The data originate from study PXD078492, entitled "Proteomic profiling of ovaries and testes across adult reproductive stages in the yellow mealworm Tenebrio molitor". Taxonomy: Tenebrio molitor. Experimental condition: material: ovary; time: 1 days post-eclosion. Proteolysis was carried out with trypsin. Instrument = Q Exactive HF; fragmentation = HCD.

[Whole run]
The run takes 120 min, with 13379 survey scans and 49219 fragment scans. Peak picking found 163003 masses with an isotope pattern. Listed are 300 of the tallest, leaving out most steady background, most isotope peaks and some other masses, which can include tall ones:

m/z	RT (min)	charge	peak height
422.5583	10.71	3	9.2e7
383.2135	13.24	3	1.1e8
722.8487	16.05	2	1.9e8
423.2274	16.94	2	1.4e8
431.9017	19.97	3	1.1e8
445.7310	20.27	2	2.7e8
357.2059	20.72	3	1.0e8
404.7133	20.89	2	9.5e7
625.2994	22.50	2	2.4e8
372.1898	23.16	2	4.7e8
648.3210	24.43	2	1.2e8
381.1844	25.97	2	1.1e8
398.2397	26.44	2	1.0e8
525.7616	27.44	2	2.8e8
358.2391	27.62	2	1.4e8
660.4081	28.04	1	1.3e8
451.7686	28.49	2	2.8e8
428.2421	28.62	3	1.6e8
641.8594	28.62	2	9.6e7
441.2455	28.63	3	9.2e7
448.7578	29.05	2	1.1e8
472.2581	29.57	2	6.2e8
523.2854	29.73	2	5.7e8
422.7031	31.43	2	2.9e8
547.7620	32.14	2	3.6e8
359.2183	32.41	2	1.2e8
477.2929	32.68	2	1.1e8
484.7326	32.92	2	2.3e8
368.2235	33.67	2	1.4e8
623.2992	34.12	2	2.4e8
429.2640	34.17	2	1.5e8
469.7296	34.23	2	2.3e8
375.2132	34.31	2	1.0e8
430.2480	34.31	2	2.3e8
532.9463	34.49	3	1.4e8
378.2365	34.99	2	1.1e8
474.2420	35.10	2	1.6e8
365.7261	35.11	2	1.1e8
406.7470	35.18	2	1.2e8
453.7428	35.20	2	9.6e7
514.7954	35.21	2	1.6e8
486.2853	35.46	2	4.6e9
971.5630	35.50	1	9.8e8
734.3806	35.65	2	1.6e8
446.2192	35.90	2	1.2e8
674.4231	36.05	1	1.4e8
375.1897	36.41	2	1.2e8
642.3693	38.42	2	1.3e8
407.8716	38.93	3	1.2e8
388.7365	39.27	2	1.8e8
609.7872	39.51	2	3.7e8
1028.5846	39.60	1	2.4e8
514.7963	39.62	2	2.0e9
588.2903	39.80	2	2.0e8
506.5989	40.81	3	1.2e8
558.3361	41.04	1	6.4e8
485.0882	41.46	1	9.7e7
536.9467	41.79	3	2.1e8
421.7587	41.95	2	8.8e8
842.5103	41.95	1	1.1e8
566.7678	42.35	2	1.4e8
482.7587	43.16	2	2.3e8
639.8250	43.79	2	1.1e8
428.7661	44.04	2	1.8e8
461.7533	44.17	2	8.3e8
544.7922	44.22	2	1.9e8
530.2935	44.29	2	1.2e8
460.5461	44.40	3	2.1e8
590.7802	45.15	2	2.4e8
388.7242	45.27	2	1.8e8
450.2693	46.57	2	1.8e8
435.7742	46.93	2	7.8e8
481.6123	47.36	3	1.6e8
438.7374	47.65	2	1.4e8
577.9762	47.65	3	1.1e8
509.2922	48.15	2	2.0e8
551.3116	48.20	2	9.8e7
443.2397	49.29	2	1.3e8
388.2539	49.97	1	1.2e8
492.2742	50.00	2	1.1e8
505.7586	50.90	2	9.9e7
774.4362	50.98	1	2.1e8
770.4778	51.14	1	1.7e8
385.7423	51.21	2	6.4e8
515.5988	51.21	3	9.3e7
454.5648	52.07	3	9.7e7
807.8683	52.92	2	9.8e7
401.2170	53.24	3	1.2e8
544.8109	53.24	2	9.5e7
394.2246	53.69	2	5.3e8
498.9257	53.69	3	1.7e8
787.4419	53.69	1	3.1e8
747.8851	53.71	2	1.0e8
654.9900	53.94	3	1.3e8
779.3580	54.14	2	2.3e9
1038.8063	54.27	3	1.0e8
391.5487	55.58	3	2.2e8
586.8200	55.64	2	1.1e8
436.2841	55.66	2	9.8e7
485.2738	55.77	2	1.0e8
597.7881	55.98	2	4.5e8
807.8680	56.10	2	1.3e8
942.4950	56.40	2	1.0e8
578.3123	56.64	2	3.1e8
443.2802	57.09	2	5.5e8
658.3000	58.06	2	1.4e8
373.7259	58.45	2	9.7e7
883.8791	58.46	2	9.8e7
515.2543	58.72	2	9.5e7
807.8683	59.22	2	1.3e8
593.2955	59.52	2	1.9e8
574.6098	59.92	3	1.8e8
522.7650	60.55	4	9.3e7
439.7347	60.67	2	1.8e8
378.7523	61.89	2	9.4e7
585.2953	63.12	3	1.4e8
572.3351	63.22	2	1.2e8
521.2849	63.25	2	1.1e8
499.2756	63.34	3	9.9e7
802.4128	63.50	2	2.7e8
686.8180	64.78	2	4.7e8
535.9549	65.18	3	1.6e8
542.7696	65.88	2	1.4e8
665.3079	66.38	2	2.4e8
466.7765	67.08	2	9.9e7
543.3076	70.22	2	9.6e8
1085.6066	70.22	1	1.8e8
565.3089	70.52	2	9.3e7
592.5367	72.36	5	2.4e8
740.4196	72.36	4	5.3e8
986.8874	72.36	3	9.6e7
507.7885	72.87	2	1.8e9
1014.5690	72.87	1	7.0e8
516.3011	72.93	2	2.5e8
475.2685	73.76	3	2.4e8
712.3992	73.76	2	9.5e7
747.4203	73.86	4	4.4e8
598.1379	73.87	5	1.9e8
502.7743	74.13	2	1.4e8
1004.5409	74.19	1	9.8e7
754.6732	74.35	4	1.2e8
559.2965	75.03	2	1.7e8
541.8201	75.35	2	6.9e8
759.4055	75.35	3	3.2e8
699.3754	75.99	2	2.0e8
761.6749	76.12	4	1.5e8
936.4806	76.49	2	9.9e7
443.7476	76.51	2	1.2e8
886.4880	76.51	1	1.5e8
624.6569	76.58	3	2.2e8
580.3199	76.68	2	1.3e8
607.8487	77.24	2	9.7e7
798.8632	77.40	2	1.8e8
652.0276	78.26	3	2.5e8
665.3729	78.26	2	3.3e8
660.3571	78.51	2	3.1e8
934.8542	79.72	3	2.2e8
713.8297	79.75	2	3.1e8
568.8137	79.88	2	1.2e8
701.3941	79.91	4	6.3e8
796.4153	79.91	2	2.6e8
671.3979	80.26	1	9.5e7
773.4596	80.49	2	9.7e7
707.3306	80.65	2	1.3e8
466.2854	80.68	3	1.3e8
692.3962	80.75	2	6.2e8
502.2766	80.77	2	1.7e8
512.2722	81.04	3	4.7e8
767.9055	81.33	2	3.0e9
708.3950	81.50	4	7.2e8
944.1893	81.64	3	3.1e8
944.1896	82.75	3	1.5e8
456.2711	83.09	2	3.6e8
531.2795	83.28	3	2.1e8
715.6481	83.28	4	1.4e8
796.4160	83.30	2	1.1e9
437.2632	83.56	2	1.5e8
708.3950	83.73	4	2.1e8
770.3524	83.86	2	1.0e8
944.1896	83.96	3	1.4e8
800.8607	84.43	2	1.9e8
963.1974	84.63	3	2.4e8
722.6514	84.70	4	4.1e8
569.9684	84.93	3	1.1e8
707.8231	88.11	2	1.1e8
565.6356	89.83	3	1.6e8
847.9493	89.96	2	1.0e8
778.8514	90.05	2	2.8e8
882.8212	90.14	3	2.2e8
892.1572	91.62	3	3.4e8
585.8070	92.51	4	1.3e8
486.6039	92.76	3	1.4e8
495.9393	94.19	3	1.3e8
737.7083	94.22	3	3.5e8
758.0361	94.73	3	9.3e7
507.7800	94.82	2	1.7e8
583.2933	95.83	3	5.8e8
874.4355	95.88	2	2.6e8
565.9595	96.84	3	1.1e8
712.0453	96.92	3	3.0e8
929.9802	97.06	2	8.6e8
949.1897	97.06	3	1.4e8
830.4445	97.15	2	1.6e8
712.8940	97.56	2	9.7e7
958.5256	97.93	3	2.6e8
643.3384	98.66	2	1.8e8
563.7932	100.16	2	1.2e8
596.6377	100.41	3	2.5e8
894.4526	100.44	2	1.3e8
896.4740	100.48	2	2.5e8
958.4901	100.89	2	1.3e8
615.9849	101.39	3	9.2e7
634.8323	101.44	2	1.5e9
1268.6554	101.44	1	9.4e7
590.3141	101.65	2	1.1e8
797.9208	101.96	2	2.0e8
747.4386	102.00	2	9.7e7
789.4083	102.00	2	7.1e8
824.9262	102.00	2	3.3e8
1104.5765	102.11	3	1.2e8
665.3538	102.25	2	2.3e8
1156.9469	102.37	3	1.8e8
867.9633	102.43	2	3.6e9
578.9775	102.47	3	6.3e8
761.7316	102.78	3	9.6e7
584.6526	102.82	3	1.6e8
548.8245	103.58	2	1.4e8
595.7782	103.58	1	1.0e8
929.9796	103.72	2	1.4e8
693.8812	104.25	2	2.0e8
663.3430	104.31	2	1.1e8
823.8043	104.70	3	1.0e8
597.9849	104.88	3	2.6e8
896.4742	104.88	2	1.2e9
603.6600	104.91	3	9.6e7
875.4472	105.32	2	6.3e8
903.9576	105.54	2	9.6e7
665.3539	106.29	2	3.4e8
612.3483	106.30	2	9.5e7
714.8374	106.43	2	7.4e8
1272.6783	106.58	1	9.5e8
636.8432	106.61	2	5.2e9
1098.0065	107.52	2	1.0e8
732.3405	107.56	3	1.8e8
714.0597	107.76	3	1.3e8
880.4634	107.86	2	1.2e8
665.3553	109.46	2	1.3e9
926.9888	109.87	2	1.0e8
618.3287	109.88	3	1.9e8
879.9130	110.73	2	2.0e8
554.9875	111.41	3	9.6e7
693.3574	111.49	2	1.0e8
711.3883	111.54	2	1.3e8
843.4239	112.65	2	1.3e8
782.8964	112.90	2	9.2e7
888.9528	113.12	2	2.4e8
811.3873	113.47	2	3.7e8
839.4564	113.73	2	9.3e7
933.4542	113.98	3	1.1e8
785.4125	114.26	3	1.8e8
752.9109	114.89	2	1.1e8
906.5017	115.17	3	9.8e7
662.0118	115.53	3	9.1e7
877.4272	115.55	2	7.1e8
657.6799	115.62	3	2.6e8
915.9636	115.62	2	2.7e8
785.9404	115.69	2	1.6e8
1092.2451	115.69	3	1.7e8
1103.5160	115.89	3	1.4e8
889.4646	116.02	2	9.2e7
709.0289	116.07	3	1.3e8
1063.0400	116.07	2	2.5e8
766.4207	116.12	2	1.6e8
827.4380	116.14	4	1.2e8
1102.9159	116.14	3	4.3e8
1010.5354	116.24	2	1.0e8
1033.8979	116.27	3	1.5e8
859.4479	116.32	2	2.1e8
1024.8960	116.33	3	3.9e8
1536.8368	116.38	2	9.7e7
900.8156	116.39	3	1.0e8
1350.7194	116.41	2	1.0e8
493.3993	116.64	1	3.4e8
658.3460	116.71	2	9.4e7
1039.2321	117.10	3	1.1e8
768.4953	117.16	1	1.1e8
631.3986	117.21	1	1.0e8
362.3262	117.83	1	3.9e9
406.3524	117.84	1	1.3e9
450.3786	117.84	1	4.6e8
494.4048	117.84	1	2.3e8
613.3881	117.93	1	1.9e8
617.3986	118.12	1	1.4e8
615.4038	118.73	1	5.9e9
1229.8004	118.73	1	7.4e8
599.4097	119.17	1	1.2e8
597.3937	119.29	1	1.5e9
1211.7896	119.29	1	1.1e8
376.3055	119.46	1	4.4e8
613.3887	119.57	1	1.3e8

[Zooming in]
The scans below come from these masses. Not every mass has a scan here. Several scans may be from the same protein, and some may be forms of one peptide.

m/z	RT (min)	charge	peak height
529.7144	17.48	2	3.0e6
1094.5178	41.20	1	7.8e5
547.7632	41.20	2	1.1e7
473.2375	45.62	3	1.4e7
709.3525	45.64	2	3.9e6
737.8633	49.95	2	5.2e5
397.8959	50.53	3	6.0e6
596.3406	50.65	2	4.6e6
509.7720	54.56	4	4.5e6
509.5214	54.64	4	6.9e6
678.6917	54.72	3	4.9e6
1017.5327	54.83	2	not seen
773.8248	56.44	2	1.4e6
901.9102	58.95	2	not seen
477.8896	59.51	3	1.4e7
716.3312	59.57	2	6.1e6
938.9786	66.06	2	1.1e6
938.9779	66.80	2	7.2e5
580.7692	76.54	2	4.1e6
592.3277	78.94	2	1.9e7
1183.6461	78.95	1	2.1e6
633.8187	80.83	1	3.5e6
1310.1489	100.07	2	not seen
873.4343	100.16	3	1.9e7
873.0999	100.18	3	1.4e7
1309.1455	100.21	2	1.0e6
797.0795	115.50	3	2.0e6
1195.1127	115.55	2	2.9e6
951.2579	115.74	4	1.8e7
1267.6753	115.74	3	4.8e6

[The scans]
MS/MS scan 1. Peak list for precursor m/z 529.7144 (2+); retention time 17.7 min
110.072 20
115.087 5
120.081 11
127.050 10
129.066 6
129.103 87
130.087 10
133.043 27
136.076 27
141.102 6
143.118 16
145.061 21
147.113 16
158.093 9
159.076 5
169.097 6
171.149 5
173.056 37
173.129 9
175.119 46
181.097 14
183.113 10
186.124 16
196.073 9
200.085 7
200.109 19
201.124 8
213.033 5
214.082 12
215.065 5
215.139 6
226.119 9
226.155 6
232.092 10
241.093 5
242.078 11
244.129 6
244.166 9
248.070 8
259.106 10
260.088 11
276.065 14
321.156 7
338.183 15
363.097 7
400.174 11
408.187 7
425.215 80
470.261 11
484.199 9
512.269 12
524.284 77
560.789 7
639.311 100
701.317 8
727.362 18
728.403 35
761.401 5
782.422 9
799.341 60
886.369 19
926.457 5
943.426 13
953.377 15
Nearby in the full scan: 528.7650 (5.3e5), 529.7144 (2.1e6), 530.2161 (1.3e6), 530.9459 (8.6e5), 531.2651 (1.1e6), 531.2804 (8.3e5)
First choice: DGSC(+57.02)DVSYR
Estimated confidence: firm
Protein: Calponin-homology (CH) domain-containing protein (GEV33_006062, A0A8J6HDC3)
Fragment matches: 133.04 imm. C(cam); 136.08 imm. Y; 145.06 a2; 158.09 y1-NH3; 173.06 b2; 175.12 y1; 232.09 a3; 242.08 b3-H2O; 248.07 int(SC(+57.02)); 260.09 b3; 276.07 int(C(+57.02)D); 321.16 y2-NH3; 338.18 y2; 363.10 int(SC(+57.02)D); 400.17 y6++; 408.19 y3-NH3; 425.22 y3; 524.28 y4; 639.31 y5; 799.34 y6; 886.37 y7

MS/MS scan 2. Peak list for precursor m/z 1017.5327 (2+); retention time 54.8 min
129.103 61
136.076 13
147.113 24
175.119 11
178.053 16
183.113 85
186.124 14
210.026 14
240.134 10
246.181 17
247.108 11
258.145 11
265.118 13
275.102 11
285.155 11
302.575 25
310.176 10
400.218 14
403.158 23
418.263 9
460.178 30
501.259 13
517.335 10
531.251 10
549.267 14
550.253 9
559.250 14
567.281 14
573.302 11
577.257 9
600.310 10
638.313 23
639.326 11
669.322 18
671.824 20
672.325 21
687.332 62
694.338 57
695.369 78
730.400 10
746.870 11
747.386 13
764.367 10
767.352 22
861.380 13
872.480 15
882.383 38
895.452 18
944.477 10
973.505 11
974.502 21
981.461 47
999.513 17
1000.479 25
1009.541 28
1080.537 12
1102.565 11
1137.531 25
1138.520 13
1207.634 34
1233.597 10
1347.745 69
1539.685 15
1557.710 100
First choice: VGKDTADPAAVHAAGAGLADVK
Estimated confidence: good
Protein: Calponin-homology (CH) domain-containing protein (GEV33_006062, A0A8J6HDC3)
Fragment matches: 129.10 a2; 147.11 y1; 240.13 int(PAA); 246.18 y2; 400.22 b4; 501.26 b5; 669.32 b7-H2O; 687.33 b7; 730.40 y8; 767.35 b8-NH3; 872.48 y10; 944.48 b21++; 1009.54 y11; 1347.75 y15

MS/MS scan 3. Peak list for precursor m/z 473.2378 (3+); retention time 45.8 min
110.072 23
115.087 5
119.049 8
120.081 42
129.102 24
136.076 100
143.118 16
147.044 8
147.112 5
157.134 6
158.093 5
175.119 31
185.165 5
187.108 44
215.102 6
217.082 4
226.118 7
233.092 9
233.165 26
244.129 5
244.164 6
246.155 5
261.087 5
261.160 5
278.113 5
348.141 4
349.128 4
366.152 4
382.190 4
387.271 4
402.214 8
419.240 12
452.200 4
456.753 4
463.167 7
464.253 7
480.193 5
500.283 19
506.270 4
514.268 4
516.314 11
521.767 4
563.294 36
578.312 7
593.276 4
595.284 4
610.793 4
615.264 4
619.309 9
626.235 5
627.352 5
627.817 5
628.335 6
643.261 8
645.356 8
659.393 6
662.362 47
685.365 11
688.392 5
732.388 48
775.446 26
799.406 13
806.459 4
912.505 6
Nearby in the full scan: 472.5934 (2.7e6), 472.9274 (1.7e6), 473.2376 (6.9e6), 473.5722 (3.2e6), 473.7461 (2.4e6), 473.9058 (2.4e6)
First choice: YNNNHIVGSPFR
Estimated confidence: firm
Protein: Calponin-homology (CH) domain-containing protein (GEV33_006062, A0A8J6HDC3)
Fragment matches: 110.07 imm. H; 120.08 imm. F; 136.08 imm. Y; 158.09 y1-NH3; 175.12 y1; 226.12 int(VGS-H2O); 244.13 int(VGS); 261.09 b2-NH3; 278.11 b2; 366.15 int(NNH); 402.21 y3-NH3; 419.24 y3; 456.75 y8++; 480.19 int(NNNH); 506.27 y4; 563.29 y5; 615.26 a5; 619.31 y11-NH3++; 626.24 b5-NH3; 627.82 y11++; 643.26 b5; 662.36 y6; 775.45 y7; 912.51 y8

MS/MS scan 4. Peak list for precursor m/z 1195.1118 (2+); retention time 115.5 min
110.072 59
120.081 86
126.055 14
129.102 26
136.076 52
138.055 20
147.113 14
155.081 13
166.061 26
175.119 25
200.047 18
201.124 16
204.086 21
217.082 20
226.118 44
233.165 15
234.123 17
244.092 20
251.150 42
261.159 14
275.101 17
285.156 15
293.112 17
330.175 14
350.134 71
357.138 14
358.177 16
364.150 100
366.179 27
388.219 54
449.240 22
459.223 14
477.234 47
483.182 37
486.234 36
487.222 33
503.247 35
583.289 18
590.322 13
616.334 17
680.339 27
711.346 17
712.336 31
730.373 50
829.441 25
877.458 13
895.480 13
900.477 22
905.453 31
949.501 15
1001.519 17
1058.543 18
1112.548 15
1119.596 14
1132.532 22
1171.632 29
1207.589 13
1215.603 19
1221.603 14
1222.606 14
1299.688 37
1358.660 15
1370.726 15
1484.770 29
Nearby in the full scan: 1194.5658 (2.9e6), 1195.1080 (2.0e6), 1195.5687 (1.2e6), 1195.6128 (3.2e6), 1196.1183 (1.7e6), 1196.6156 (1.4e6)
First choice: TDFIIDTVNAGAGTLAVNIDGPSK
Estimated confidence: firm
Protein: Calponin-homology (CH) domain-containing protein (GEV33_006062, A0A8J6HDC3)
Fragment matches: 120.08 imm. F; 129.10 y1-H2O; 147.11 y1; 217.08 b2; 285.16 int(VNA); 357.14 int(DGPS); 364.15 b3; 388.22 y4; 449.24 a4; 459.22 b4-H2O; 477.23 b4; 503.25 y5; 590.32 b5; 616.33 y6; 730.37 y7; 829.44 y8; 900.48 y9; 905.45 b8; 1171.63 y12; 1299.69 y14; 1358.66 b14-H2O; 1370.73 y15; 1484.77 y16

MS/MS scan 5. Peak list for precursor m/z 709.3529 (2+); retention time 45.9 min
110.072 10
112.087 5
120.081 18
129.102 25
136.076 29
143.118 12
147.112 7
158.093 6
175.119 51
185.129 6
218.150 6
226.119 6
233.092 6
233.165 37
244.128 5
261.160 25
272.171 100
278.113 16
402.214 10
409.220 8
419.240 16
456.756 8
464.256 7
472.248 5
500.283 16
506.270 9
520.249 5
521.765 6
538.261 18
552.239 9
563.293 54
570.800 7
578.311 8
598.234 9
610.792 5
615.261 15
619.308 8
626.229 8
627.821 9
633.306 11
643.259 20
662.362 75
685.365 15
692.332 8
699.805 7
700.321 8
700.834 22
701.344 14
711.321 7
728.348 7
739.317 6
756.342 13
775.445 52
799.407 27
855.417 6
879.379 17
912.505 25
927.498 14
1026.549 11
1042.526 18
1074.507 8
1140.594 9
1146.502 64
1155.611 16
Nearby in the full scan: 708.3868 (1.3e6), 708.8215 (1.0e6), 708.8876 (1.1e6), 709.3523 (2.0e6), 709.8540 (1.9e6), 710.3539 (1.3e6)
Same neutral mass as scan 3, at another charge and at about the same time. Recurring here: scan 3's y3, y4, y5, y6, y7, y8, y8++ and y11++.
First choice: YNNNHIVGSPFR
Estimated confidence: firm
Protein: Calponin-homology (CH) domain-containing protein (GEV33_006062, A0A8J6HDC3)
Fragment matches: 110.07 imm. H; 112.09 imm. R-NH3; 120.08 imm. F; 136.08 imm. Y; 158.09 y1-NH3; 175.12 y1; 226.12 int(VGS-H2O); 244.13 int(VGS); 278.11 b2; 402.21 y3-NH3; 419.24 y3; 456.76 y8++; 506.27 y4; 563.29 y5; 570.80 y10++; 615.26 a5; 619.31 y11-NH3++; 626.23 b5-NH3; 627.82 y11++; 643.26 b5; 662.36 y6; 700.83 prec-NH3++; 728.35 a6; 739.32 b6-NH3; 756.34 b6; 775.45 y7; 855.42 b7; 912.51 y8; 1026.55 y9; 1140.59 y10
Apparently also in the isolation window: FIIDKNGQPVER, charge 2, m/z 708.39; its peaks: 261.16 b2; 500.28 y4; 685.37 y6; 799.41 y7; 927.50 y8; 1042.53 y9; 1155.61 y10

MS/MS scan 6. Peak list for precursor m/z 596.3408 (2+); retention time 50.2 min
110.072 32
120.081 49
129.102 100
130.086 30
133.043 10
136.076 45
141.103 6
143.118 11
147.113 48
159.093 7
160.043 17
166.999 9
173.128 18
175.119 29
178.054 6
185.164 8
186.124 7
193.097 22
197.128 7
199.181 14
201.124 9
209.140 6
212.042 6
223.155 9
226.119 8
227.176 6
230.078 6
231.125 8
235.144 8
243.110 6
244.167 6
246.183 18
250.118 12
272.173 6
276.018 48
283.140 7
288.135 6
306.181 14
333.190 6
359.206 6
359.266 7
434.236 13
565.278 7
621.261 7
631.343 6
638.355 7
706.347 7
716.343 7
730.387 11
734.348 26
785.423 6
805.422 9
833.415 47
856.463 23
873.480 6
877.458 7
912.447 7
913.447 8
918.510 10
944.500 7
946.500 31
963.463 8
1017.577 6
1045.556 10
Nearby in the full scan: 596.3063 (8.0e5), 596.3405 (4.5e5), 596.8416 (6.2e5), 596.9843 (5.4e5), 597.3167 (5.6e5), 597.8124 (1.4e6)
First choice: ERGDYIVIVK
Estimated confidence: firm
Protein: Calponin-homology (CH) domain-containing protein (GEV33_006062, A0A8J6HDC3)
Fragment matches: 129.10 y1-H2O; 130.09 y1-NH3; 136.08 imm. Y; 147.11 y1; 246.18 y2; 359.27 y3; 621.26 b5; 706.35 a6; 716.34 b6-H2O; 734.35 b6; 805.42 a7; 833.42 b7; 918.51 a8; 946.50 b8; 1017.58 a9; 1045.56 b9

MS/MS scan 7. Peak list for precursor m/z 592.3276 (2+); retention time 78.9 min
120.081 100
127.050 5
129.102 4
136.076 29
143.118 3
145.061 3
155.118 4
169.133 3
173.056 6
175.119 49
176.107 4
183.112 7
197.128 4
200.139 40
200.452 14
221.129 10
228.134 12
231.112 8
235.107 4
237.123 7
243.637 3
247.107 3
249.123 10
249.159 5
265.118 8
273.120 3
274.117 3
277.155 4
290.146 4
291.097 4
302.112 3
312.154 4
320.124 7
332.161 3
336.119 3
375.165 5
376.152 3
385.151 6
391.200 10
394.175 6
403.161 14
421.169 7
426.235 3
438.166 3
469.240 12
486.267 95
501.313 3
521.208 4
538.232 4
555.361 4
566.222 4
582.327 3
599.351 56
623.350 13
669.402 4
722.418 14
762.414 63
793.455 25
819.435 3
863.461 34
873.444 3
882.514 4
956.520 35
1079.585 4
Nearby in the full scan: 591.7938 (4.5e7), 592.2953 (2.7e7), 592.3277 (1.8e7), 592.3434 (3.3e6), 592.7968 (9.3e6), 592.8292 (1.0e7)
First choice: NLYAVSYVVR
Estimated confidence: firm
Protein: Calponin-homology (CH) domain-containing protein (GEV33_006062, A0A8J6HDC3)
Fragment matches: 136.08 imm. Y; 175.12 y1; 200.14 a2; 228.13 b2; 391.20 b3; 623.35 y5; 722.42 y6; 793.46 y7; 956.52 y8
Apparently also in the isolation window: GDFTYLPVDR, charge 2, m/z 591.79; its peaks: 173.06 b2; 290.15 y2; 320.12 b3; 421.17 b4; 486.27 y4; 599.35 y5; 762.41 y6; 863.46 y7

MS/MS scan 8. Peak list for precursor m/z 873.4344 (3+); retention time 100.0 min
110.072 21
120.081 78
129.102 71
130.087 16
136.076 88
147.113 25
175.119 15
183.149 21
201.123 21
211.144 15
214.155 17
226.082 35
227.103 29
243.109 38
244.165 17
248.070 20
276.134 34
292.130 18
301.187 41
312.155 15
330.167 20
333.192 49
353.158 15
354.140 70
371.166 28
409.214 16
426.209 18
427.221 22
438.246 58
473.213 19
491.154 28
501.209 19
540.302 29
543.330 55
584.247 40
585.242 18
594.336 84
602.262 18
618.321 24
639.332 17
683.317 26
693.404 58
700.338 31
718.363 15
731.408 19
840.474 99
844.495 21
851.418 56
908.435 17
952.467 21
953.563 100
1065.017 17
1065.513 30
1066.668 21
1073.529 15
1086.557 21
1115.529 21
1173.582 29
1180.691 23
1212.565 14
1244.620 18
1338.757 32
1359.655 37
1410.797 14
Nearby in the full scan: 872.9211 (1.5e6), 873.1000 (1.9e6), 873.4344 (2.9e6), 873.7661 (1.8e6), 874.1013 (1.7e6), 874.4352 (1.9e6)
First choice: QNQFTVSC(+57.02)QDAGTNILFVGVHGPK selected as M+1
Estimated confidence: firm
Protein: Calponin-homology (CH) domain-containing protein (GEV33_006062, A0A8J6HDC3)
Fragment matches: 110.07 imm. H; 120.08 imm. F; 129.10 y1-H2O; 130.09 y1-NH3; 147.11 y1; 201.12 int(TV); 226.08 b2-NH3; 243.11 b2; 244.17 y2; 248.07 int(SC(+57.02)); 276.13 int(QF); 301.19 y3; 353.16 b3-H2O; 354.14 b3-NH3; 371.17 b3; 438.25 y4; 491.15 int(SC(+57.02)QD); 501.21 b4-NH3; 594.34 y6; 602.26 b5-NH3; 693.40 y7; 700.34 b6-H2O; 840.47 y8; 953.56 y9; 1180.69 y11; 1338.76 y13

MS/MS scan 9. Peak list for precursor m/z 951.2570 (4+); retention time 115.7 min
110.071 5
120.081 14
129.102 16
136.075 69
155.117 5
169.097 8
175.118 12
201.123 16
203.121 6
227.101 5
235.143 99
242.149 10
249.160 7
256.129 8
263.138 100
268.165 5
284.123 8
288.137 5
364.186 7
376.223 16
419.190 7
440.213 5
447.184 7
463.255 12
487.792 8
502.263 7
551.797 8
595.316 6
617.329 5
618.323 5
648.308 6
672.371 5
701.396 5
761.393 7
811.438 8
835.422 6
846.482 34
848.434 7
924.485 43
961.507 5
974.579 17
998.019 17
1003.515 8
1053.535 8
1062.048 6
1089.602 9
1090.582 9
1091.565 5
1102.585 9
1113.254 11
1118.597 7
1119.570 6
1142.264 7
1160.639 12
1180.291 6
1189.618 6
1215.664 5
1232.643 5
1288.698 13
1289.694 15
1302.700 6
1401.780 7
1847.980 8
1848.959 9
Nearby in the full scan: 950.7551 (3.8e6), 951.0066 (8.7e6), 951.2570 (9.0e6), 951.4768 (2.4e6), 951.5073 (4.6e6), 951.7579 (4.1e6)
First choice: VYISPAVGDAHLLEVIQFPEGYIQADKPSQFIVR selected as M+2
Estimated confidence: good
Protein: Calponin-homology (CH) domain-containing protein (GEV33_006062, A0A8J6HDC3)
Fragment matches: 110.07 imm. H; 120.08 imm. F; 136.08 imm. Y; 169.10 int(PA); 175.12 y1; 201.12 int(IS); 227.10 int(PE); 235.14 a2; 242.15 int(IQ); 256.13 int(SPA); 263.14 b2; 268.17 int(PAV); 284.12 int(PEG); 364.19 int(YIS); 376.22 b3; 440.21 int(PAVGD); 447.18 int(PEGY); 463.26 b4; 487.79 y8++; 672.37 int(PSQFIV); 701.40 y12++; 811.44 y14++; 846.48 y7; 924.49 y16++; 974.58 y8; 998.02 y17++; 1053.54 y18-NH3++; 1062.05 y18++; 1089.60 y9; 1113.25 y30+++; 1142.26 y31+++; 1160.64 y10; 1232.64 y21++; 1288.70 y11; 1289.69 y11 M+1; 1401.78 y12

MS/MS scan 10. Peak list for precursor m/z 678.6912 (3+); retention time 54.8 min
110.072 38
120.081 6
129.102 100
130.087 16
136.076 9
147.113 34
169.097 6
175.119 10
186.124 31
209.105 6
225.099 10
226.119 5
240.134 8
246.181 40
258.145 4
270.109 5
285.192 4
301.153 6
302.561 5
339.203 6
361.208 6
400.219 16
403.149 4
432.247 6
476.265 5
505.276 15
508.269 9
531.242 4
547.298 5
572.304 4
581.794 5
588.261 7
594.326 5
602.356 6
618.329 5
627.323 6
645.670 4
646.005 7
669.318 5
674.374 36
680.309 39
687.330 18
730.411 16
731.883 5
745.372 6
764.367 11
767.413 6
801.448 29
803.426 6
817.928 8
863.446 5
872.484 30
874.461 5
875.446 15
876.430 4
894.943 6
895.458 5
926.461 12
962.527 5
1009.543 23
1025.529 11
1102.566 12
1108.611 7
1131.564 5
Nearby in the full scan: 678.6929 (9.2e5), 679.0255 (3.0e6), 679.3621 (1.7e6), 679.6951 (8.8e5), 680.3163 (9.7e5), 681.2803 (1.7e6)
The same neutral mass as scan 2, in a different charge state and at about the same time. Recurring here: scan 2's b4, b7, y1, y2, y8, y10 and y11.
First choice: VGKDTADPAAVHAAGAGLADVK
Estimated confidence: firm
Protein: Calponin-homology (CH) domain-containing protein (GEV33_006062, A0A8J6HDC3)
Fragment matches: 110.07 imm. H; 129.10 a2; 130.09 y1-NH3; 147.11 y1; 169.10 int(PA); 186.12 int(GK); 209.11 int(HA); 240.13 int(PAA); 246.18 y2; 285.19 b3; 301.15 int(GKD); 339.20 int(PAAV); 361.21 y3; 400.22 b4; 403.15 int(DTAD); 432.25 y4; 476.27 int(PAAVH); 505.28 y11++; 547.30 int(PAAVHA); 572.30 b6; 581.79 b12++; 602.36 y6; 645.67 y21+++; 646.01 y21+++ M+1; 669.32 b7-H2O; 674.37 y15++; 687.33 b7; 730.41 y8; 731.88 y16++; 745.37 b17++; 767.41 y17++; 801.45 y9; 817.93 y18++; 872.48 y10; 875.45 y19++; 894.94 b20++; 926.46 b10; 1009.54 y11; 1025.53 b11; 1108.61 y12

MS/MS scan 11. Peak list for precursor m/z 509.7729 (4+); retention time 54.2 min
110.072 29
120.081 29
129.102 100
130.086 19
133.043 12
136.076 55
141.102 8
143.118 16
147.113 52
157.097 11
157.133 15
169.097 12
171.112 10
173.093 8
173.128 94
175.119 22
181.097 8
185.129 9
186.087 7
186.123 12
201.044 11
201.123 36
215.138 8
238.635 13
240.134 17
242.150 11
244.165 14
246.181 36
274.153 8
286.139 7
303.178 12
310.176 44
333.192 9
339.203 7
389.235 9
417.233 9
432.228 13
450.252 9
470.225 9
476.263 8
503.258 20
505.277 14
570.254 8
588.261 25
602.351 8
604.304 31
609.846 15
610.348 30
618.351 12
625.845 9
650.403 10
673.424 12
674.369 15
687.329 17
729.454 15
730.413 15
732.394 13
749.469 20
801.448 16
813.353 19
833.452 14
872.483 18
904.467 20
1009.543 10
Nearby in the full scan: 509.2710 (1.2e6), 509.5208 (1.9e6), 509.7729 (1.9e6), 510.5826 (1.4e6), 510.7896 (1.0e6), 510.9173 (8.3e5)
First choice: VGKDTADPAAVHAAGAGLADVK selected as M+2
Estimated confidence: good
Protein: Calponin-homology (CH) domain-containing protein (GEV33_006062, A0A8J6HDC3)
Fragment matches: 110.07 imm. H; 129.10 a2; 130.09 y1-NH3; 147.11 y1; 157.10 b2; 186.09 int(GAG); 240.13 int(PAA); 242.15 int(AAV); 246.18 y2; 286.14 int(ADV); 339.20 int(PAAV); 476.26 int(PAAVH); 505.28 y11++; 602.35 y6; 625.85 y14++; 674.37 y15++; 687.33 b7; 730.41 y8; 801.45 y9; 872.48 y10; 1009.54 y11

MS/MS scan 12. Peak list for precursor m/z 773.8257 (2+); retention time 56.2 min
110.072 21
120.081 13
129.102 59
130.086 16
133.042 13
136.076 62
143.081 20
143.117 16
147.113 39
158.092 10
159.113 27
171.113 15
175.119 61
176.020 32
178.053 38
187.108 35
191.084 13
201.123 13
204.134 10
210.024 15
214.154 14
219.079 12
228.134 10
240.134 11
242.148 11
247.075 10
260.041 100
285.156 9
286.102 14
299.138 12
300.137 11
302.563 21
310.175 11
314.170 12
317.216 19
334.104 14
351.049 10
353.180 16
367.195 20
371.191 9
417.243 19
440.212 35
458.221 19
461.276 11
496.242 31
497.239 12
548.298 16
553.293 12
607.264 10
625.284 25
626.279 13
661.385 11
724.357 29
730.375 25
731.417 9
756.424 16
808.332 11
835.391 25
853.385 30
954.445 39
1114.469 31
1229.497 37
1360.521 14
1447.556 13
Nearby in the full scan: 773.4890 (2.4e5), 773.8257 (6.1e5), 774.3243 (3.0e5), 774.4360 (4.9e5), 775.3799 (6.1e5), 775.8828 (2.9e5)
First choice: VSMDC(+57.02)TEVEEGYK
Estimated confidence: firm
Protein: Calponin-homology (CH) domain-containing protein (GEV33_006062, A0A8J6HDC3)
Fragment matches: 129.10 y1-H2O; 130.09 y1-NH3; 133.04 imm. C(cam); 136.08 imm. Y; 147.11 y1; 159.11 a2; 187.11 b2; 300.14 b3-H2O; 310.18 y2; 334.10 int(SMD); 367.20 y3; 496.24 y4; 607.26 y5-H2O; 625.28 y5; 724.36 y6; 835.39 y7-H2O; 853.39 y7; 954.45 y8; 1114.47 y9; 1229.50 y10; 1360.52 y11; 1447.56 y12

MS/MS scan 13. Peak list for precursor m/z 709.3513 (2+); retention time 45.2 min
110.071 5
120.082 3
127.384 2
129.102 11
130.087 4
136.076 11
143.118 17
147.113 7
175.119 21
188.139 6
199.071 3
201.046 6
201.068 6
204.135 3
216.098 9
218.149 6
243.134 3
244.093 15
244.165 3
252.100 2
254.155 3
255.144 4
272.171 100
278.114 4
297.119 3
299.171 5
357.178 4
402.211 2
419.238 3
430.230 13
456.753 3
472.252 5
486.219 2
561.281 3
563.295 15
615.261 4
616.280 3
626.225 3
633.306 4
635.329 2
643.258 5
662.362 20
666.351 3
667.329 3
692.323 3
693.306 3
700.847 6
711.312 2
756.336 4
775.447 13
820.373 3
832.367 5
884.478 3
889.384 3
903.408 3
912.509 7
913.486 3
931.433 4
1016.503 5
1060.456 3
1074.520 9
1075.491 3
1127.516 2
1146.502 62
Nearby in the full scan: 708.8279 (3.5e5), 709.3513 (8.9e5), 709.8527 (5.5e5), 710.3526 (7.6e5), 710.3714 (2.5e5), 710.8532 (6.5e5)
Same precursor as scan 5. The peaks in common include scan 5's b6, y1, y3, y5, y6, y7, y8 and y8++.
First choice: YNNNHIVGSPFR
Estimated confidence: firm
Protein: Calponin-homology (CH) domain-containing protein (GEV33_006062, A0A8J6HDC3)
Fragment matches: 110.07 imm. H; 120.08 imm. F; 136.08 imm. Y; 175.12 y1; 278.11 b2; 402.21 y3-NH3; 419.24 y3; 456.75 y8++; 563.30 y5; 615.26 a5; 643.26 b5; 662.36 y6; 756.34 b6; 775.45 y7; 912.51 y8

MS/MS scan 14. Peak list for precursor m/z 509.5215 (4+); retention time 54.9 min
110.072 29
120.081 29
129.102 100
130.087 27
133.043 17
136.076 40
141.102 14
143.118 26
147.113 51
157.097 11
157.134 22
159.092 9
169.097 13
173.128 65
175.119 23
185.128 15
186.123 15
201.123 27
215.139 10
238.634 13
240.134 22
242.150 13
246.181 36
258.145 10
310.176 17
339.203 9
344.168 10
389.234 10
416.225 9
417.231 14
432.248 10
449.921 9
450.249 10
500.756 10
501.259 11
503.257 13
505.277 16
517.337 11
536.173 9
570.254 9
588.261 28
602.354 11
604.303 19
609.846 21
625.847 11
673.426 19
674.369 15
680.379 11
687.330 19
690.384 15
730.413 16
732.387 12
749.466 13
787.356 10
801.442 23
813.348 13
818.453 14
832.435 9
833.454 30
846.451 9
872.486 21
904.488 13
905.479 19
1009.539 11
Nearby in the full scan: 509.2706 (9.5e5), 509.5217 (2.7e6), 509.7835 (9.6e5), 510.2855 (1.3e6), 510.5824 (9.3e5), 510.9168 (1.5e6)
First choice: VGKDTADPAAVHAAGAGLADVK selected as M+1
Estimated confidence: firm
Protein: Calponin-homology (CH) domain-containing protein (GEV33_006062, A0A8J6HDC3)
Fragment matches: 110.07 imm. H; 129.10 a2; 130.09 y1-NH3; 147.11 y1; 157.10 b2; 240.13 int(PAA); 242.15 int(AAV); 246.18 y2; 339.20 int(PAAV); 344.17 b7++; 432.25 y4; 449.92 y15+++; 501.26 b5; 505.28 y11++; 602.35 y6; 625.85 y14++; 674.37 y15++; 687.33 b7; 730.41 y8; 801.44 y9; 872.49 y10; 1009.54 y11

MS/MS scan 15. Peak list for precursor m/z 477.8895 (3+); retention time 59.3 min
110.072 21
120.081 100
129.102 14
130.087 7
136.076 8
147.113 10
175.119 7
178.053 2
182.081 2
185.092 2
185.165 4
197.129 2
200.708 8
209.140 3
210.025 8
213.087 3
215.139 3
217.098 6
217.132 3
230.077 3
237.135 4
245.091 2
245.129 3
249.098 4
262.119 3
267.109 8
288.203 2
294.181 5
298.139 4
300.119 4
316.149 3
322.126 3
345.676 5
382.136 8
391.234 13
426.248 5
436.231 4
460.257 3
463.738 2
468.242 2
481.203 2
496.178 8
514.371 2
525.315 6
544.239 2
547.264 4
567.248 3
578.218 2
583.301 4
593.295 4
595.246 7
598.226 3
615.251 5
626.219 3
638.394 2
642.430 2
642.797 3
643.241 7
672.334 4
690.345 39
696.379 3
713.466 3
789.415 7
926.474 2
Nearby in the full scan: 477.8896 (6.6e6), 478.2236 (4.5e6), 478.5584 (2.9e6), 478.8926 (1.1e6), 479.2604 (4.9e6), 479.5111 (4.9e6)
First choice: FNDEHVPDSPFK
Estimated confidence: firm
Protein: Calponin-homology (CH) domain-containing protein (GEV33_006062, A0A8J6HDC3)
Fragment matches: 110.07 imm. H; 120.08 imm. F; 129.10 y1-H2O; 130.09 y1-NH3; 147.11 y1; 185.09 int(SP); 197.13 int(VP); 209.14 int(HV-CO); 213.09 int(PD); 217.13 int(PF-CO); 230.08 int(ND); 237.14 int(HV); 245.09 b2-NH3; 245.13 int(PF); 249.10 int(EH-H2O); 262.12 b2; 267.11 int(EH); 294.18 y2; 300.12 int(PDS); 322.13 b5++; 345.68 y6++; 382.14 int(DEH); 391.23 y3; 460.26 y4-H2O; 463.74 y8++; 481.20 int(DEHV); 496.18 int(NDEH); 544.24 int(PDSPF); 593.30 y5; 615.25 a5; 626.22 b5-NH3; 642.80 y11++; 643.24 b5; 672.33 y6-H2O; 690.35 y6; 789.42 y7; 926.47 y8

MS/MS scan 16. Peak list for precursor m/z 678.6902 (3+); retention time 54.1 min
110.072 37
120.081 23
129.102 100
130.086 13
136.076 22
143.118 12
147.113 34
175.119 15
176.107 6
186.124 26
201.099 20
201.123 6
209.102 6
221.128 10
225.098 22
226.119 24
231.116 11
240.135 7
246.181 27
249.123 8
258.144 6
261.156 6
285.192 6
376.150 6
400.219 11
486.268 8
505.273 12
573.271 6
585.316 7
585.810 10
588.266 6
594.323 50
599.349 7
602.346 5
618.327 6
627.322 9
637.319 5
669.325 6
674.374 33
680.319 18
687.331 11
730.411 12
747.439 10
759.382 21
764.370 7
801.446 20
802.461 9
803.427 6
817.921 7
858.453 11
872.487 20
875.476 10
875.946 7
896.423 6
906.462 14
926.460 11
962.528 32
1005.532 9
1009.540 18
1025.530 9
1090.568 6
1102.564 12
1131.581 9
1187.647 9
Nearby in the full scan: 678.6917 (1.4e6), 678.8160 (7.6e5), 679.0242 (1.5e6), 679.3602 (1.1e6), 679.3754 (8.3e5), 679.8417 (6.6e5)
Same neutral mass as scan 2, at another charge. Shared peaks include that scan's b4, b7, y1, y2, y8, y10 and y11.
First choice: VGKDTADPAAVHAAGAGLADVK
Estimated confidence: firm
Protein: Calponin-homology (CH) domain-containing protein (GEV33_006062, A0A8J6HDC3)
Fragment matches: 110.07 imm. H; 129.10 a2; 130.09 y1-NH3; 147.11 y1; 186.12 int(GK); 209.10 int(HA); 240.14 int(PAA); 246.18 y2; 285.19 b3; 400.22 b4; 505.27 y11++; 585.32 y6-NH3; 602.35 y6; 669.33 b7-H2O; 674.37 y15++; 687.33 b7; 730.41 y8; 801.45 y9; 817.92 y18++; 872.49 y10; 926.46 b10; 1009.54 y11; 1025.53 b11

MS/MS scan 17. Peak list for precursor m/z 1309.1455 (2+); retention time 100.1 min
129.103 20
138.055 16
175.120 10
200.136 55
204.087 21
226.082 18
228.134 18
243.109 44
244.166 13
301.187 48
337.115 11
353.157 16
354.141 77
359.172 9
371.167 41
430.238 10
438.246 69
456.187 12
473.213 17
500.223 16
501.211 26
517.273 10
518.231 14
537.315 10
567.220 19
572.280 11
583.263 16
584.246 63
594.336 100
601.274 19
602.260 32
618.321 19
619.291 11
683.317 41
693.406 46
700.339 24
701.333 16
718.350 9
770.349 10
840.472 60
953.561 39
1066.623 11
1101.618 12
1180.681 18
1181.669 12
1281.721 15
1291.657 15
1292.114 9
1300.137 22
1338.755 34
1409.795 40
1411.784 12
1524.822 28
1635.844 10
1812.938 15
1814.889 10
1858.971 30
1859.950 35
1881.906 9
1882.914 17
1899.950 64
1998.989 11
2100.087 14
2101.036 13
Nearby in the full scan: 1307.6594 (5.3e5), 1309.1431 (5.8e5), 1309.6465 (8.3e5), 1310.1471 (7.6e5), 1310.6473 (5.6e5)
First choice: QNQFTVSC(+57.02)QDAGTNILFVGVHGPK
Estimated confidence: firm
Protein: Calponin-homology (CH) domain-containing protein (GEV33_006062, A0A8J6HDC3)
Fragment matches: 129.10 y1-H2O; 226.08 b2-NH3; 228.13 int(NI); 243.11 b2; 244.17 y2; 301.19 y3; 353.16 b3-H2O; 354.14 b3-NH3; 371.17 b3; 438.25 y4; 500.22 b4-H2O; 501.21 b4-NH3; 518.23 b4; 537.32 y5; 594.34 y6; 601.27 b5-H2O; 602.26 b5-NH3; 619.29 b5; 693.41 y7; 700.34 b6-H2O; 701.33 b6-NH3; 718.35 b6; 840.47 y8; 953.56 y9; 1066.62 y10; 1180.68 y11; 1281.72 y12; 1300.14 prec-H2O++; 1338.76 y13; 1409.80 y14; 1524.82 y15; 1635.84 y16-NH3; 1812.94 y17; 1881.91 y18-H2O; 1882.91 y18-NH3; 1899.95 y18; 1998.99 y19; 2100.09 y20

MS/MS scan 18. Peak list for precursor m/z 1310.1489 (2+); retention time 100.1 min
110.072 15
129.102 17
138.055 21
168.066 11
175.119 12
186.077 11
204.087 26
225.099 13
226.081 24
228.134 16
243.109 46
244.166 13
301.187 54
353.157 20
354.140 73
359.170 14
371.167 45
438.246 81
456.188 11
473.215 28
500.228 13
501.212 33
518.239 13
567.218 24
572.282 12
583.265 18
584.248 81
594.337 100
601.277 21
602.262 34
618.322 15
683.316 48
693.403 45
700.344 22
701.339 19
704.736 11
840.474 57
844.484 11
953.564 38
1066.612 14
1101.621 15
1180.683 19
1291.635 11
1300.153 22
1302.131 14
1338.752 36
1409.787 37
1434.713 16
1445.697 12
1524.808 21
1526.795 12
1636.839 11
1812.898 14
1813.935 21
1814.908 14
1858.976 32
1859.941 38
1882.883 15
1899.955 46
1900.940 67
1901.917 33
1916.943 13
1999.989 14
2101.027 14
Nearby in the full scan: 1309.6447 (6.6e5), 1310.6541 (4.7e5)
First choice: QNQFTVSC(+57.02)QDAGTNILFVGVHGPK selected as M+2
Estimated confidence: firm
Protein: Calponin-homology (CH) domain-containing protein (GEV33_006062, A0A8J6HDC3)
Fragment matches: 110.07 imm. H; 129.10 y1-H2O; 225.10 b2-H2O; 226.08 b2-NH3; 228.13 int(NI); 243.11 b2; 244.17 y2; 301.19 y3; 353.16 b3-H2O; 354.14 b3-NH3; 371.17 b3; 438.25 y4; 500.23 b4-H2O; 501.21 b4-NH3; 518.24 b4; 594.34 y6; 601.28 b5-H2O; 602.26 b5-NH3; 693.40 y7; 700.34 b6-H2O; 840.47 y8; 953.56 y9; 1180.68 y11; 1338.75 y13; 1409.79 y14; 1524.81 y15; 1812.90 y17

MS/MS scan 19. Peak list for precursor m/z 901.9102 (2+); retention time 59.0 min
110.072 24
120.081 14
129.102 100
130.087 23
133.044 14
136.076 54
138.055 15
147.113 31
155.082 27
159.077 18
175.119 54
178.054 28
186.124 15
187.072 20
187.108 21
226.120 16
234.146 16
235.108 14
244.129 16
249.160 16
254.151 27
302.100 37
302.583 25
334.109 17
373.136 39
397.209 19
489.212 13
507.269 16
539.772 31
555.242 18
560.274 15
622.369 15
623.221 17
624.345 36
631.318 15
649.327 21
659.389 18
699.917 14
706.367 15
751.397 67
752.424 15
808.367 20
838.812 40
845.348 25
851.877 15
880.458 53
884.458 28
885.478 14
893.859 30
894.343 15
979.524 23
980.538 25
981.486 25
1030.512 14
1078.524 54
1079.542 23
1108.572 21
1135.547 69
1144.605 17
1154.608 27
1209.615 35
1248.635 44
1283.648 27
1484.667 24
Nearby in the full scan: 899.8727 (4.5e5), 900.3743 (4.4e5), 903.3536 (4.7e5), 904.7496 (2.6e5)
First choice: VSMDC(+57.02)TEVEEGYKVR selected as M+1
Estimated confidence: firm
Protein: Calponin-homology (CH) domain-containing protein (GEV33_006062, A0A8J6HDC3)
Fragment matches: 133.04 imm. C(cam); 136.08 imm. Y; 175.12 y1; 187.11 b2; 334.11 int(SMD); 622.37 y5; 751.40 y6; 808.37 y13++; 851.88 y14++; 880.46 y7; 979.52 y8; 1108.57 y9; 1209.62 y10; 1484.67 y12

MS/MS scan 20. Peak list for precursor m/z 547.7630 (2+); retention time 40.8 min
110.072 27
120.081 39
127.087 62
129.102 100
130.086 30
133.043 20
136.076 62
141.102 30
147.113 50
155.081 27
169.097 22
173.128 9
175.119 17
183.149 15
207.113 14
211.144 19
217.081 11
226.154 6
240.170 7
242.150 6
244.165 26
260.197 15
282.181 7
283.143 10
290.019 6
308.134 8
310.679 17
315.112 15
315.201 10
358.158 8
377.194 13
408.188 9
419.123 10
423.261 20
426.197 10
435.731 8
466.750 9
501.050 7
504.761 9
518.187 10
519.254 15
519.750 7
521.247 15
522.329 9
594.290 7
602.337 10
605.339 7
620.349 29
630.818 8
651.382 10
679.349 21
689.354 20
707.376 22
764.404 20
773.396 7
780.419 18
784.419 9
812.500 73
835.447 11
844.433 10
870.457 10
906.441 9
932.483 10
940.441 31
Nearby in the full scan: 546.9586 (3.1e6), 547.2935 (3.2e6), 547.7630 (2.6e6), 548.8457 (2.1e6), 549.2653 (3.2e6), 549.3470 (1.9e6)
First choice: GPC(+57.02)EEVYIK
Estimated confidence: firm
Protein: Calponin-homology (CH) domain-containing protein (GEV33_006062, A0A8J6HDC3)
Fragment matches: 127.09 a2; 129.10 y1-H2O; 130.09 y1-NH3; 133.04 imm. C(cam); 136.08 imm. Y; 147.11 y1; 155.08 b2; 260.20 y2; 315.11 b3; 358.16 int(EEV); 419.12 int(C(+57.02)EE); 423.26 y3; 519.25 y8++; 522.33 y4; 780.42 y6; 940.44 y7

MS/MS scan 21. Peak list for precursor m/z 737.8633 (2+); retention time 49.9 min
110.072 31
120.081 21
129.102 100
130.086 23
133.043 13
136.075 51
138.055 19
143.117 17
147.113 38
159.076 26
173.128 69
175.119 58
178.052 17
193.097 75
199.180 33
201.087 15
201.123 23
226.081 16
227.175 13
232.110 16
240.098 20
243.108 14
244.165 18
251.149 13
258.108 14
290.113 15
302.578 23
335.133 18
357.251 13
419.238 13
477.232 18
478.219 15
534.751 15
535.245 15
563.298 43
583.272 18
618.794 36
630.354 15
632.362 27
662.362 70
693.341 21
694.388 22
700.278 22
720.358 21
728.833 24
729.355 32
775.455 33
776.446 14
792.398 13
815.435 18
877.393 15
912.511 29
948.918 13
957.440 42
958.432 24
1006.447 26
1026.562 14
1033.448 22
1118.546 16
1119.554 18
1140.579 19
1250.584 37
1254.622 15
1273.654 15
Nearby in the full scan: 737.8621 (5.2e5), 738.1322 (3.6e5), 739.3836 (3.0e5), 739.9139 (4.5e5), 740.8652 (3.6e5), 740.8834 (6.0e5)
Compared with scan 3, the neutral mass is about 57.02 Da heavier. Shared peaks include that scan's y1, y3, y5, y6, y7 and y8. Shifted by that mass: that scan's b2 to 335.13, b5 to 700.28.
First choice: (+57.02)-YNNNHIVGSPFR
Estimated confidence: good
Protein: Calponin-homology (CH) domain-containing protein (GEV33_006062, A0A8J6HDC3)
Fragment matches: 110.07 imm. H; 120.08 imm. F; 136.08 imm. Y; 175.12 y1; 193.10 a1; 335.13 b2; 419.24 y3; 563.30 y5; 662.36 y6; 700.28 b5; 729.36 prec-NH3++; 775.46 y7; 912.51 y8; 1026.56 y9; 1140.58 y10; 1254.62 y11

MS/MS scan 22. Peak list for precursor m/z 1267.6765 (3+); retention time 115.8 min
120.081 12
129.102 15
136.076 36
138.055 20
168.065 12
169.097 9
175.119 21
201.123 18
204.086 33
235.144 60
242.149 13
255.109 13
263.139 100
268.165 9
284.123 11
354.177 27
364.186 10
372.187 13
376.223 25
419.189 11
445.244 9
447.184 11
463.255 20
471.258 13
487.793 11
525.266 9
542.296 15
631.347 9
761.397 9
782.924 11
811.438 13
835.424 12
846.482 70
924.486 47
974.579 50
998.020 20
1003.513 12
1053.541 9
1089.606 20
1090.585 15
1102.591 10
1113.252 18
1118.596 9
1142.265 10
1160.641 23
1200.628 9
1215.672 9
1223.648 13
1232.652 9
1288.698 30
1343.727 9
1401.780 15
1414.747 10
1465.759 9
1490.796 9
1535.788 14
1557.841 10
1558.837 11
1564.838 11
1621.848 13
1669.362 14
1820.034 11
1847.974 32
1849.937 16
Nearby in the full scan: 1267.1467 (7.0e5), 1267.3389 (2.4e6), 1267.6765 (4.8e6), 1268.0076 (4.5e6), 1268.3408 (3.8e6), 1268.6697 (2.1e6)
First choice: VYISPAVGDAHLLEVIQFPEGYIQADKPSQFIVR selected as M+1
Estimated confidence: firm
Protein: Calponin-homology (CH) domain-containing protein (GEV33_006062, A0A8J6HDC3)
Fragment matches: 120.08 imm. F; 136.08 imm. Y; 169.10 int(PA); 175.12 y1; 201.12 int(IS); 235.14 a2; 242.15 int(IQ); 263.14 b2; 268.17 int(PAV); 284.12 int(PEG); 364.19 int(YIS); 376.22 b3; 445.24 b4-H2O; 447.18 int(PEGY); 463.26 b4; 487.79 y8++; 542.30 b5-H2O; 631.35 b6; 782.92 b15++; 811.44 y14++; 846.48 y7; 924.49 y16++; 974.58 y8; 998.02 y17++; 1053.54 y18-NH3++; 1089.61 y9; 1118.60 b21++; 1142.27 y31+++; 1160.64 y10; 1223.65 b12; 1232.65 y21++; 1288.70 y11; 1401.78 y12; 1465.76 b14; 1535.79 y27++; 1564.84 b15; 1847.97 y16

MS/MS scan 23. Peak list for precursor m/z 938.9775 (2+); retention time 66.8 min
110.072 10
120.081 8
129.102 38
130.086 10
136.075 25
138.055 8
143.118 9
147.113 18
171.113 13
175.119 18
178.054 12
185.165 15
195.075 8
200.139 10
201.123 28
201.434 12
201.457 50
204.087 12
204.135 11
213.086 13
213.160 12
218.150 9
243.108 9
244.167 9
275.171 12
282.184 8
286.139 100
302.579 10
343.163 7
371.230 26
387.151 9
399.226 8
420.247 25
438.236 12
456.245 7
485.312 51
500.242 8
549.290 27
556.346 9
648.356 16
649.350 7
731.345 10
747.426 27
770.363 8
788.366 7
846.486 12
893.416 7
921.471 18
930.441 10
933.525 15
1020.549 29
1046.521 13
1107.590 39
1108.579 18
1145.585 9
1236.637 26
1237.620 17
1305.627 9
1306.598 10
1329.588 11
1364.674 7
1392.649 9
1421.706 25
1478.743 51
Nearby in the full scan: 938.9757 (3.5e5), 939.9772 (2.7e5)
First choice: VADIGGQESSSVVVETTAK
Estimated confidence: firm
Protein: Calponin-homology (CH) domain-containing protein (GEV33_006062, A0A8J6HDC3)
Fragment matches: 129.10 y1-H2O; 130.09 y1-NH3; 143.12 a2; 147.11 y1; 171.11 b2; 200.14 y2-H2O; 201.12 y2-NH3; 218.15 y2; 243.11 int(GGQ); 286.14 b3; 343.16 int(DIGG); 371.23 a4; 399.23 b4; 420.25 y4; 438.24 b5-H2O; 456.25 b5; 549.29 y5; 648.36 y6; 731.35 y15-NH3++; 747.43 y7; 770.36 b8; 846.49 y8; 933.53 y9; 1020.55 y10; 1107.59 y11; 1236.64 y12; 1364.67 y13; 1421.71 y14; 1478.74 y15

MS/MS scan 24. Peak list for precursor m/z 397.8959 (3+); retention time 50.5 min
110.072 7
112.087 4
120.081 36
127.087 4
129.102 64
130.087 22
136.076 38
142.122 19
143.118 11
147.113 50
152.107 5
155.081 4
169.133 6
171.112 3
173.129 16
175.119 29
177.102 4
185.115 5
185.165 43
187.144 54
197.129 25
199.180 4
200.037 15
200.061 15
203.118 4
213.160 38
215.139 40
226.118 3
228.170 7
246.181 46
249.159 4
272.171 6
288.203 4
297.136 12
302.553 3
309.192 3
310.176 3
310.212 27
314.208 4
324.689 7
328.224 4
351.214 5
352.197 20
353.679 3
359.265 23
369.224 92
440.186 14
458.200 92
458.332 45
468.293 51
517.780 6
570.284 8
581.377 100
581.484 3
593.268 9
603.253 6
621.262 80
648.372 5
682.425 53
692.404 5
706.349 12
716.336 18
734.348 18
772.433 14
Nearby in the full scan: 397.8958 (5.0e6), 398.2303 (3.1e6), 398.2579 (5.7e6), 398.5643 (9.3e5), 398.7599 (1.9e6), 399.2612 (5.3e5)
The same neutral mass as scan 6, at another charge and at about the same time. Shared peaks include that scan's b5, b6, y1, y2 and y3.
First choice: ERGDYIVIVK
Estimated confidence: firm
Protein: Calponin-homology (CH) domain-containing protein (GEV33_006062, A0A8J6HDC3)
Fragment matches: 112.09 imm. R-NH3; 129.10 y1-H2O; 130.09 y1-NH3; 136.08 imm. Y; 147.11 y1; 228.17 y2-H2O; 246.18 y2; 359.27 y3; 440.19 b4-H2O; 458.20 b4; 458.33 y4; 593.27 a5; 603.25 b5-H2O; 621.26 b5; 706.35 a6; 716.34 b6-H2O; 734.35 b6
Apparently also in the isolation window: ITLVPPR, charge 2, m/z 398.26; its peaks: 175.12 y1; 215.14 b2; 272.17 y2; 328.22 b3; 369.22 y3; 468.29 y4; 581.38 y5; 682.43 y6

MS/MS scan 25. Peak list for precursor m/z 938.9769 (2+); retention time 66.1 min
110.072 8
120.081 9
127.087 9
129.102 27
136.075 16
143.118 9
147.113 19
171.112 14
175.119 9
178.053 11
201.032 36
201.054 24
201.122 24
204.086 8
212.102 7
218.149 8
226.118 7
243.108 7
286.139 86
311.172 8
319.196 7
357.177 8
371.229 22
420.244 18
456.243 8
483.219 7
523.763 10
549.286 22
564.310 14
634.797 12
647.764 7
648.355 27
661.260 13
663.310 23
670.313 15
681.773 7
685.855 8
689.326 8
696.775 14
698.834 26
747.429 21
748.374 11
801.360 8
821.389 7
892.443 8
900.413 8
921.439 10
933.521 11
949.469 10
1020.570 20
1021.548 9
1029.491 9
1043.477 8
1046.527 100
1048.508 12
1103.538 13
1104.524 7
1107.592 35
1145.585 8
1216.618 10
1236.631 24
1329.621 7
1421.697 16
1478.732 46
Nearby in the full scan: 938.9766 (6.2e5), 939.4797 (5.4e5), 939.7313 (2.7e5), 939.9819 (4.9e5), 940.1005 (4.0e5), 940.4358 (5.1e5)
The same precursor as scan 23. Shared peaks include scan 23's y5, y6, y7, y9, y11, y12, y14 and y15.
First choice: VADIGGQESSSVVVETTAK
Estimated confidence: firm
Protein: Calponin-homology (CH) domain-containing protein (GEV33_006062, A0A8J6HDC3)
Fragment matches: 129.10 y1-H2O; 143.12 a2; 147.11 y1; 171.11 b2; 201.12 y2-NH3; 218.15 y2; 243.11 int(GGQ); 286.14 b3; 319.20 y3; 357.18 int(ADIG); 420.24 y4; 456.24 b5; 549.29 y5; 648.36 y6; 747.43 y7; 933.52 y9; 1107.59 y11; 1236.63 y12; 1421.70 y14; 1478.73 y15

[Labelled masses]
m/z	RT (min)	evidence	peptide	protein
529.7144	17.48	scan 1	DGSC(+57.02)DVSYR	Calponin-homology (CH) domain-containing protein (A0A8J6HDC3)
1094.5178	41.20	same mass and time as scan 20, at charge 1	GPC(+57.02)EEVYIK	Calponin-homology (CH) domain-containing protein (A0A8J6HDC3)
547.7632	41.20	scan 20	GPC(+57.02)EEVYIK	Calponin-homology (CH) domain-containing protein (A0A8J6HDC3)
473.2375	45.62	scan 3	YNNNHIVGSPFR	Calponin-homology (CH) domain-containing protein (A0A8J6HDC3)
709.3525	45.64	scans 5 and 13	YNNNHIVGSPFR	Calponin-homology (CH) domain-containing protein (A0A8J6HDC3)
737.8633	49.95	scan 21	(+57.02)-YNNNHIVGSPFR	Calponin-homology (CH) domain-containing protein (A0A8J6HDC3)
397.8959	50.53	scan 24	ERGDYIVIVK	Calponin-homology (CH) domain-containing protein (A0A8J6HDC3)
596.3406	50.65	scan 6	ERGDYIVIVK	Calponin-homology (CH) domain-containing protein (A0A8J6HDC3)
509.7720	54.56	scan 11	VGKDTADPAAVHAAGAGLADVK selected as M+2	Calponin-homology (CH) domain-containing protein (A0A8J6HDC3)
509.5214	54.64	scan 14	VGKDTADPAAVHAAGAGLADVK selected as M+1	Calponin-homology (CH) domain-containing protein (A0A8J6HDC3)
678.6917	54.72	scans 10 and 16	VGKDTADPAAVHAAGAGLADVK	Calponin-homology (CH) domain-containing protein (A0A8J6HDC3)
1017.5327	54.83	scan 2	VGKDTADPAAVHAAGAGLADVK	Calponin-homology (CH) domain-containing protein (A0A8J6HDC3)
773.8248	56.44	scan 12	VSMDC(+57.02)TEVEEGYK	Calponin-homology (CH) domain-containing protein (A0A8J6HDC3)
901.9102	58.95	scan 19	VSMDC(+57.02)TEVEEGYKVR selected as M+1	Calponin-homology (CH) domain-containing protein (A0A8J6HDC3)
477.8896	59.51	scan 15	FNDEHVPDSPFK	Calponin-homology (CH) domain-containing protein (A0A8J6HDC3)
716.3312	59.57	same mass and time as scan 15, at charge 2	FNDEHVPDSPFK	Calponin-homology (CH) domain-containing protein (A0A8J6HDC3)
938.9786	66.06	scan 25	VADIGGQESSSVVVETTAK	Calponin-homology (CH) domain-containing protein (A0A8J6HDC3)
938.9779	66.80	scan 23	VADIGGQESSSVVVETTAK	Calponin-homology (CH) domain-containing protein (A0A8J6HDC3)
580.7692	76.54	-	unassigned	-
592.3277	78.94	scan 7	NLYAVSYVVR	Calponin-homology (CH) domain-containing protein (A0A8J6HDC3)
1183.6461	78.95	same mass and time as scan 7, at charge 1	NLYAVSYVVR	Calponin-homology (CH) domain-containing protein (A0A8J6HDC3)
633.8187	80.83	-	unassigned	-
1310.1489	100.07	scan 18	QNQFTVSC(+57.02)QDAGTNILFVGVHGPK selected as M+2	Calponin-homology (CH) domain-containing protein (A0A8J6HDC3)
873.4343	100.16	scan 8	QNQFTVSC(+57.02)QDAGTNILFVGVHGPK selected as M+1	Calponin-homology (CH) domain-containing protein (A0A8J6HDC3)
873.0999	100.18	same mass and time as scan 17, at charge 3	QNQFTVSC(+57.02)QDAGTNILFVGVHGPK	Calponin-homology (CH) domain-containing protein (A0A8J6HDC3)
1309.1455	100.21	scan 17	QNQFTVSC(+57.02)QDAGTNILFVGVHGPK	Calponin-homology (CH) domain-containing protein (A0A8J6HDC3)
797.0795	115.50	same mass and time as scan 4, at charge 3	TDFIIDTVNAGAGTLAVNIDGPSK	Calponin-homology (CH) domain-containing protein (A0A8J6HDC3)
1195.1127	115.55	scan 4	TDFIIDTVNAGAGTLAVNIDGPSK	Calponin-homology (CH) domain-containing protein (A0A8J6HDC3)
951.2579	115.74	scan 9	VYISPAVGDAHLLEVIQFPEGYIQADKPSQFIVR selected as M+2	Calponin-homology (CH) domain-containing protein (A0A8J6HDC3)
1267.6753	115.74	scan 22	VYISPAVGDAHLLEVIQFPEGYIQADKPSQFIVR selected as M+1	Calponin-homology (CH) domain-containing protein (A0A8J6HDC3)

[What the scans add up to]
- Scans 1, 2, 3, 4, 5, 6, 7, 8, 9, 10, 11, 12, 13, 14, 15, 16, 17, 18, 19, 20, 21, 22, 23, 24 and 25: 13 peptides of Calponin-homology (CH) domain-containing protein (GEV33_006062, A0A8J6HDC3). These scans cover residues 2160-2168, 2303-2348, 2412-2433, 2442-2480, 2495-2506, 2515-2533, 2571-2603 and 2608-2627 of its 2642 residues.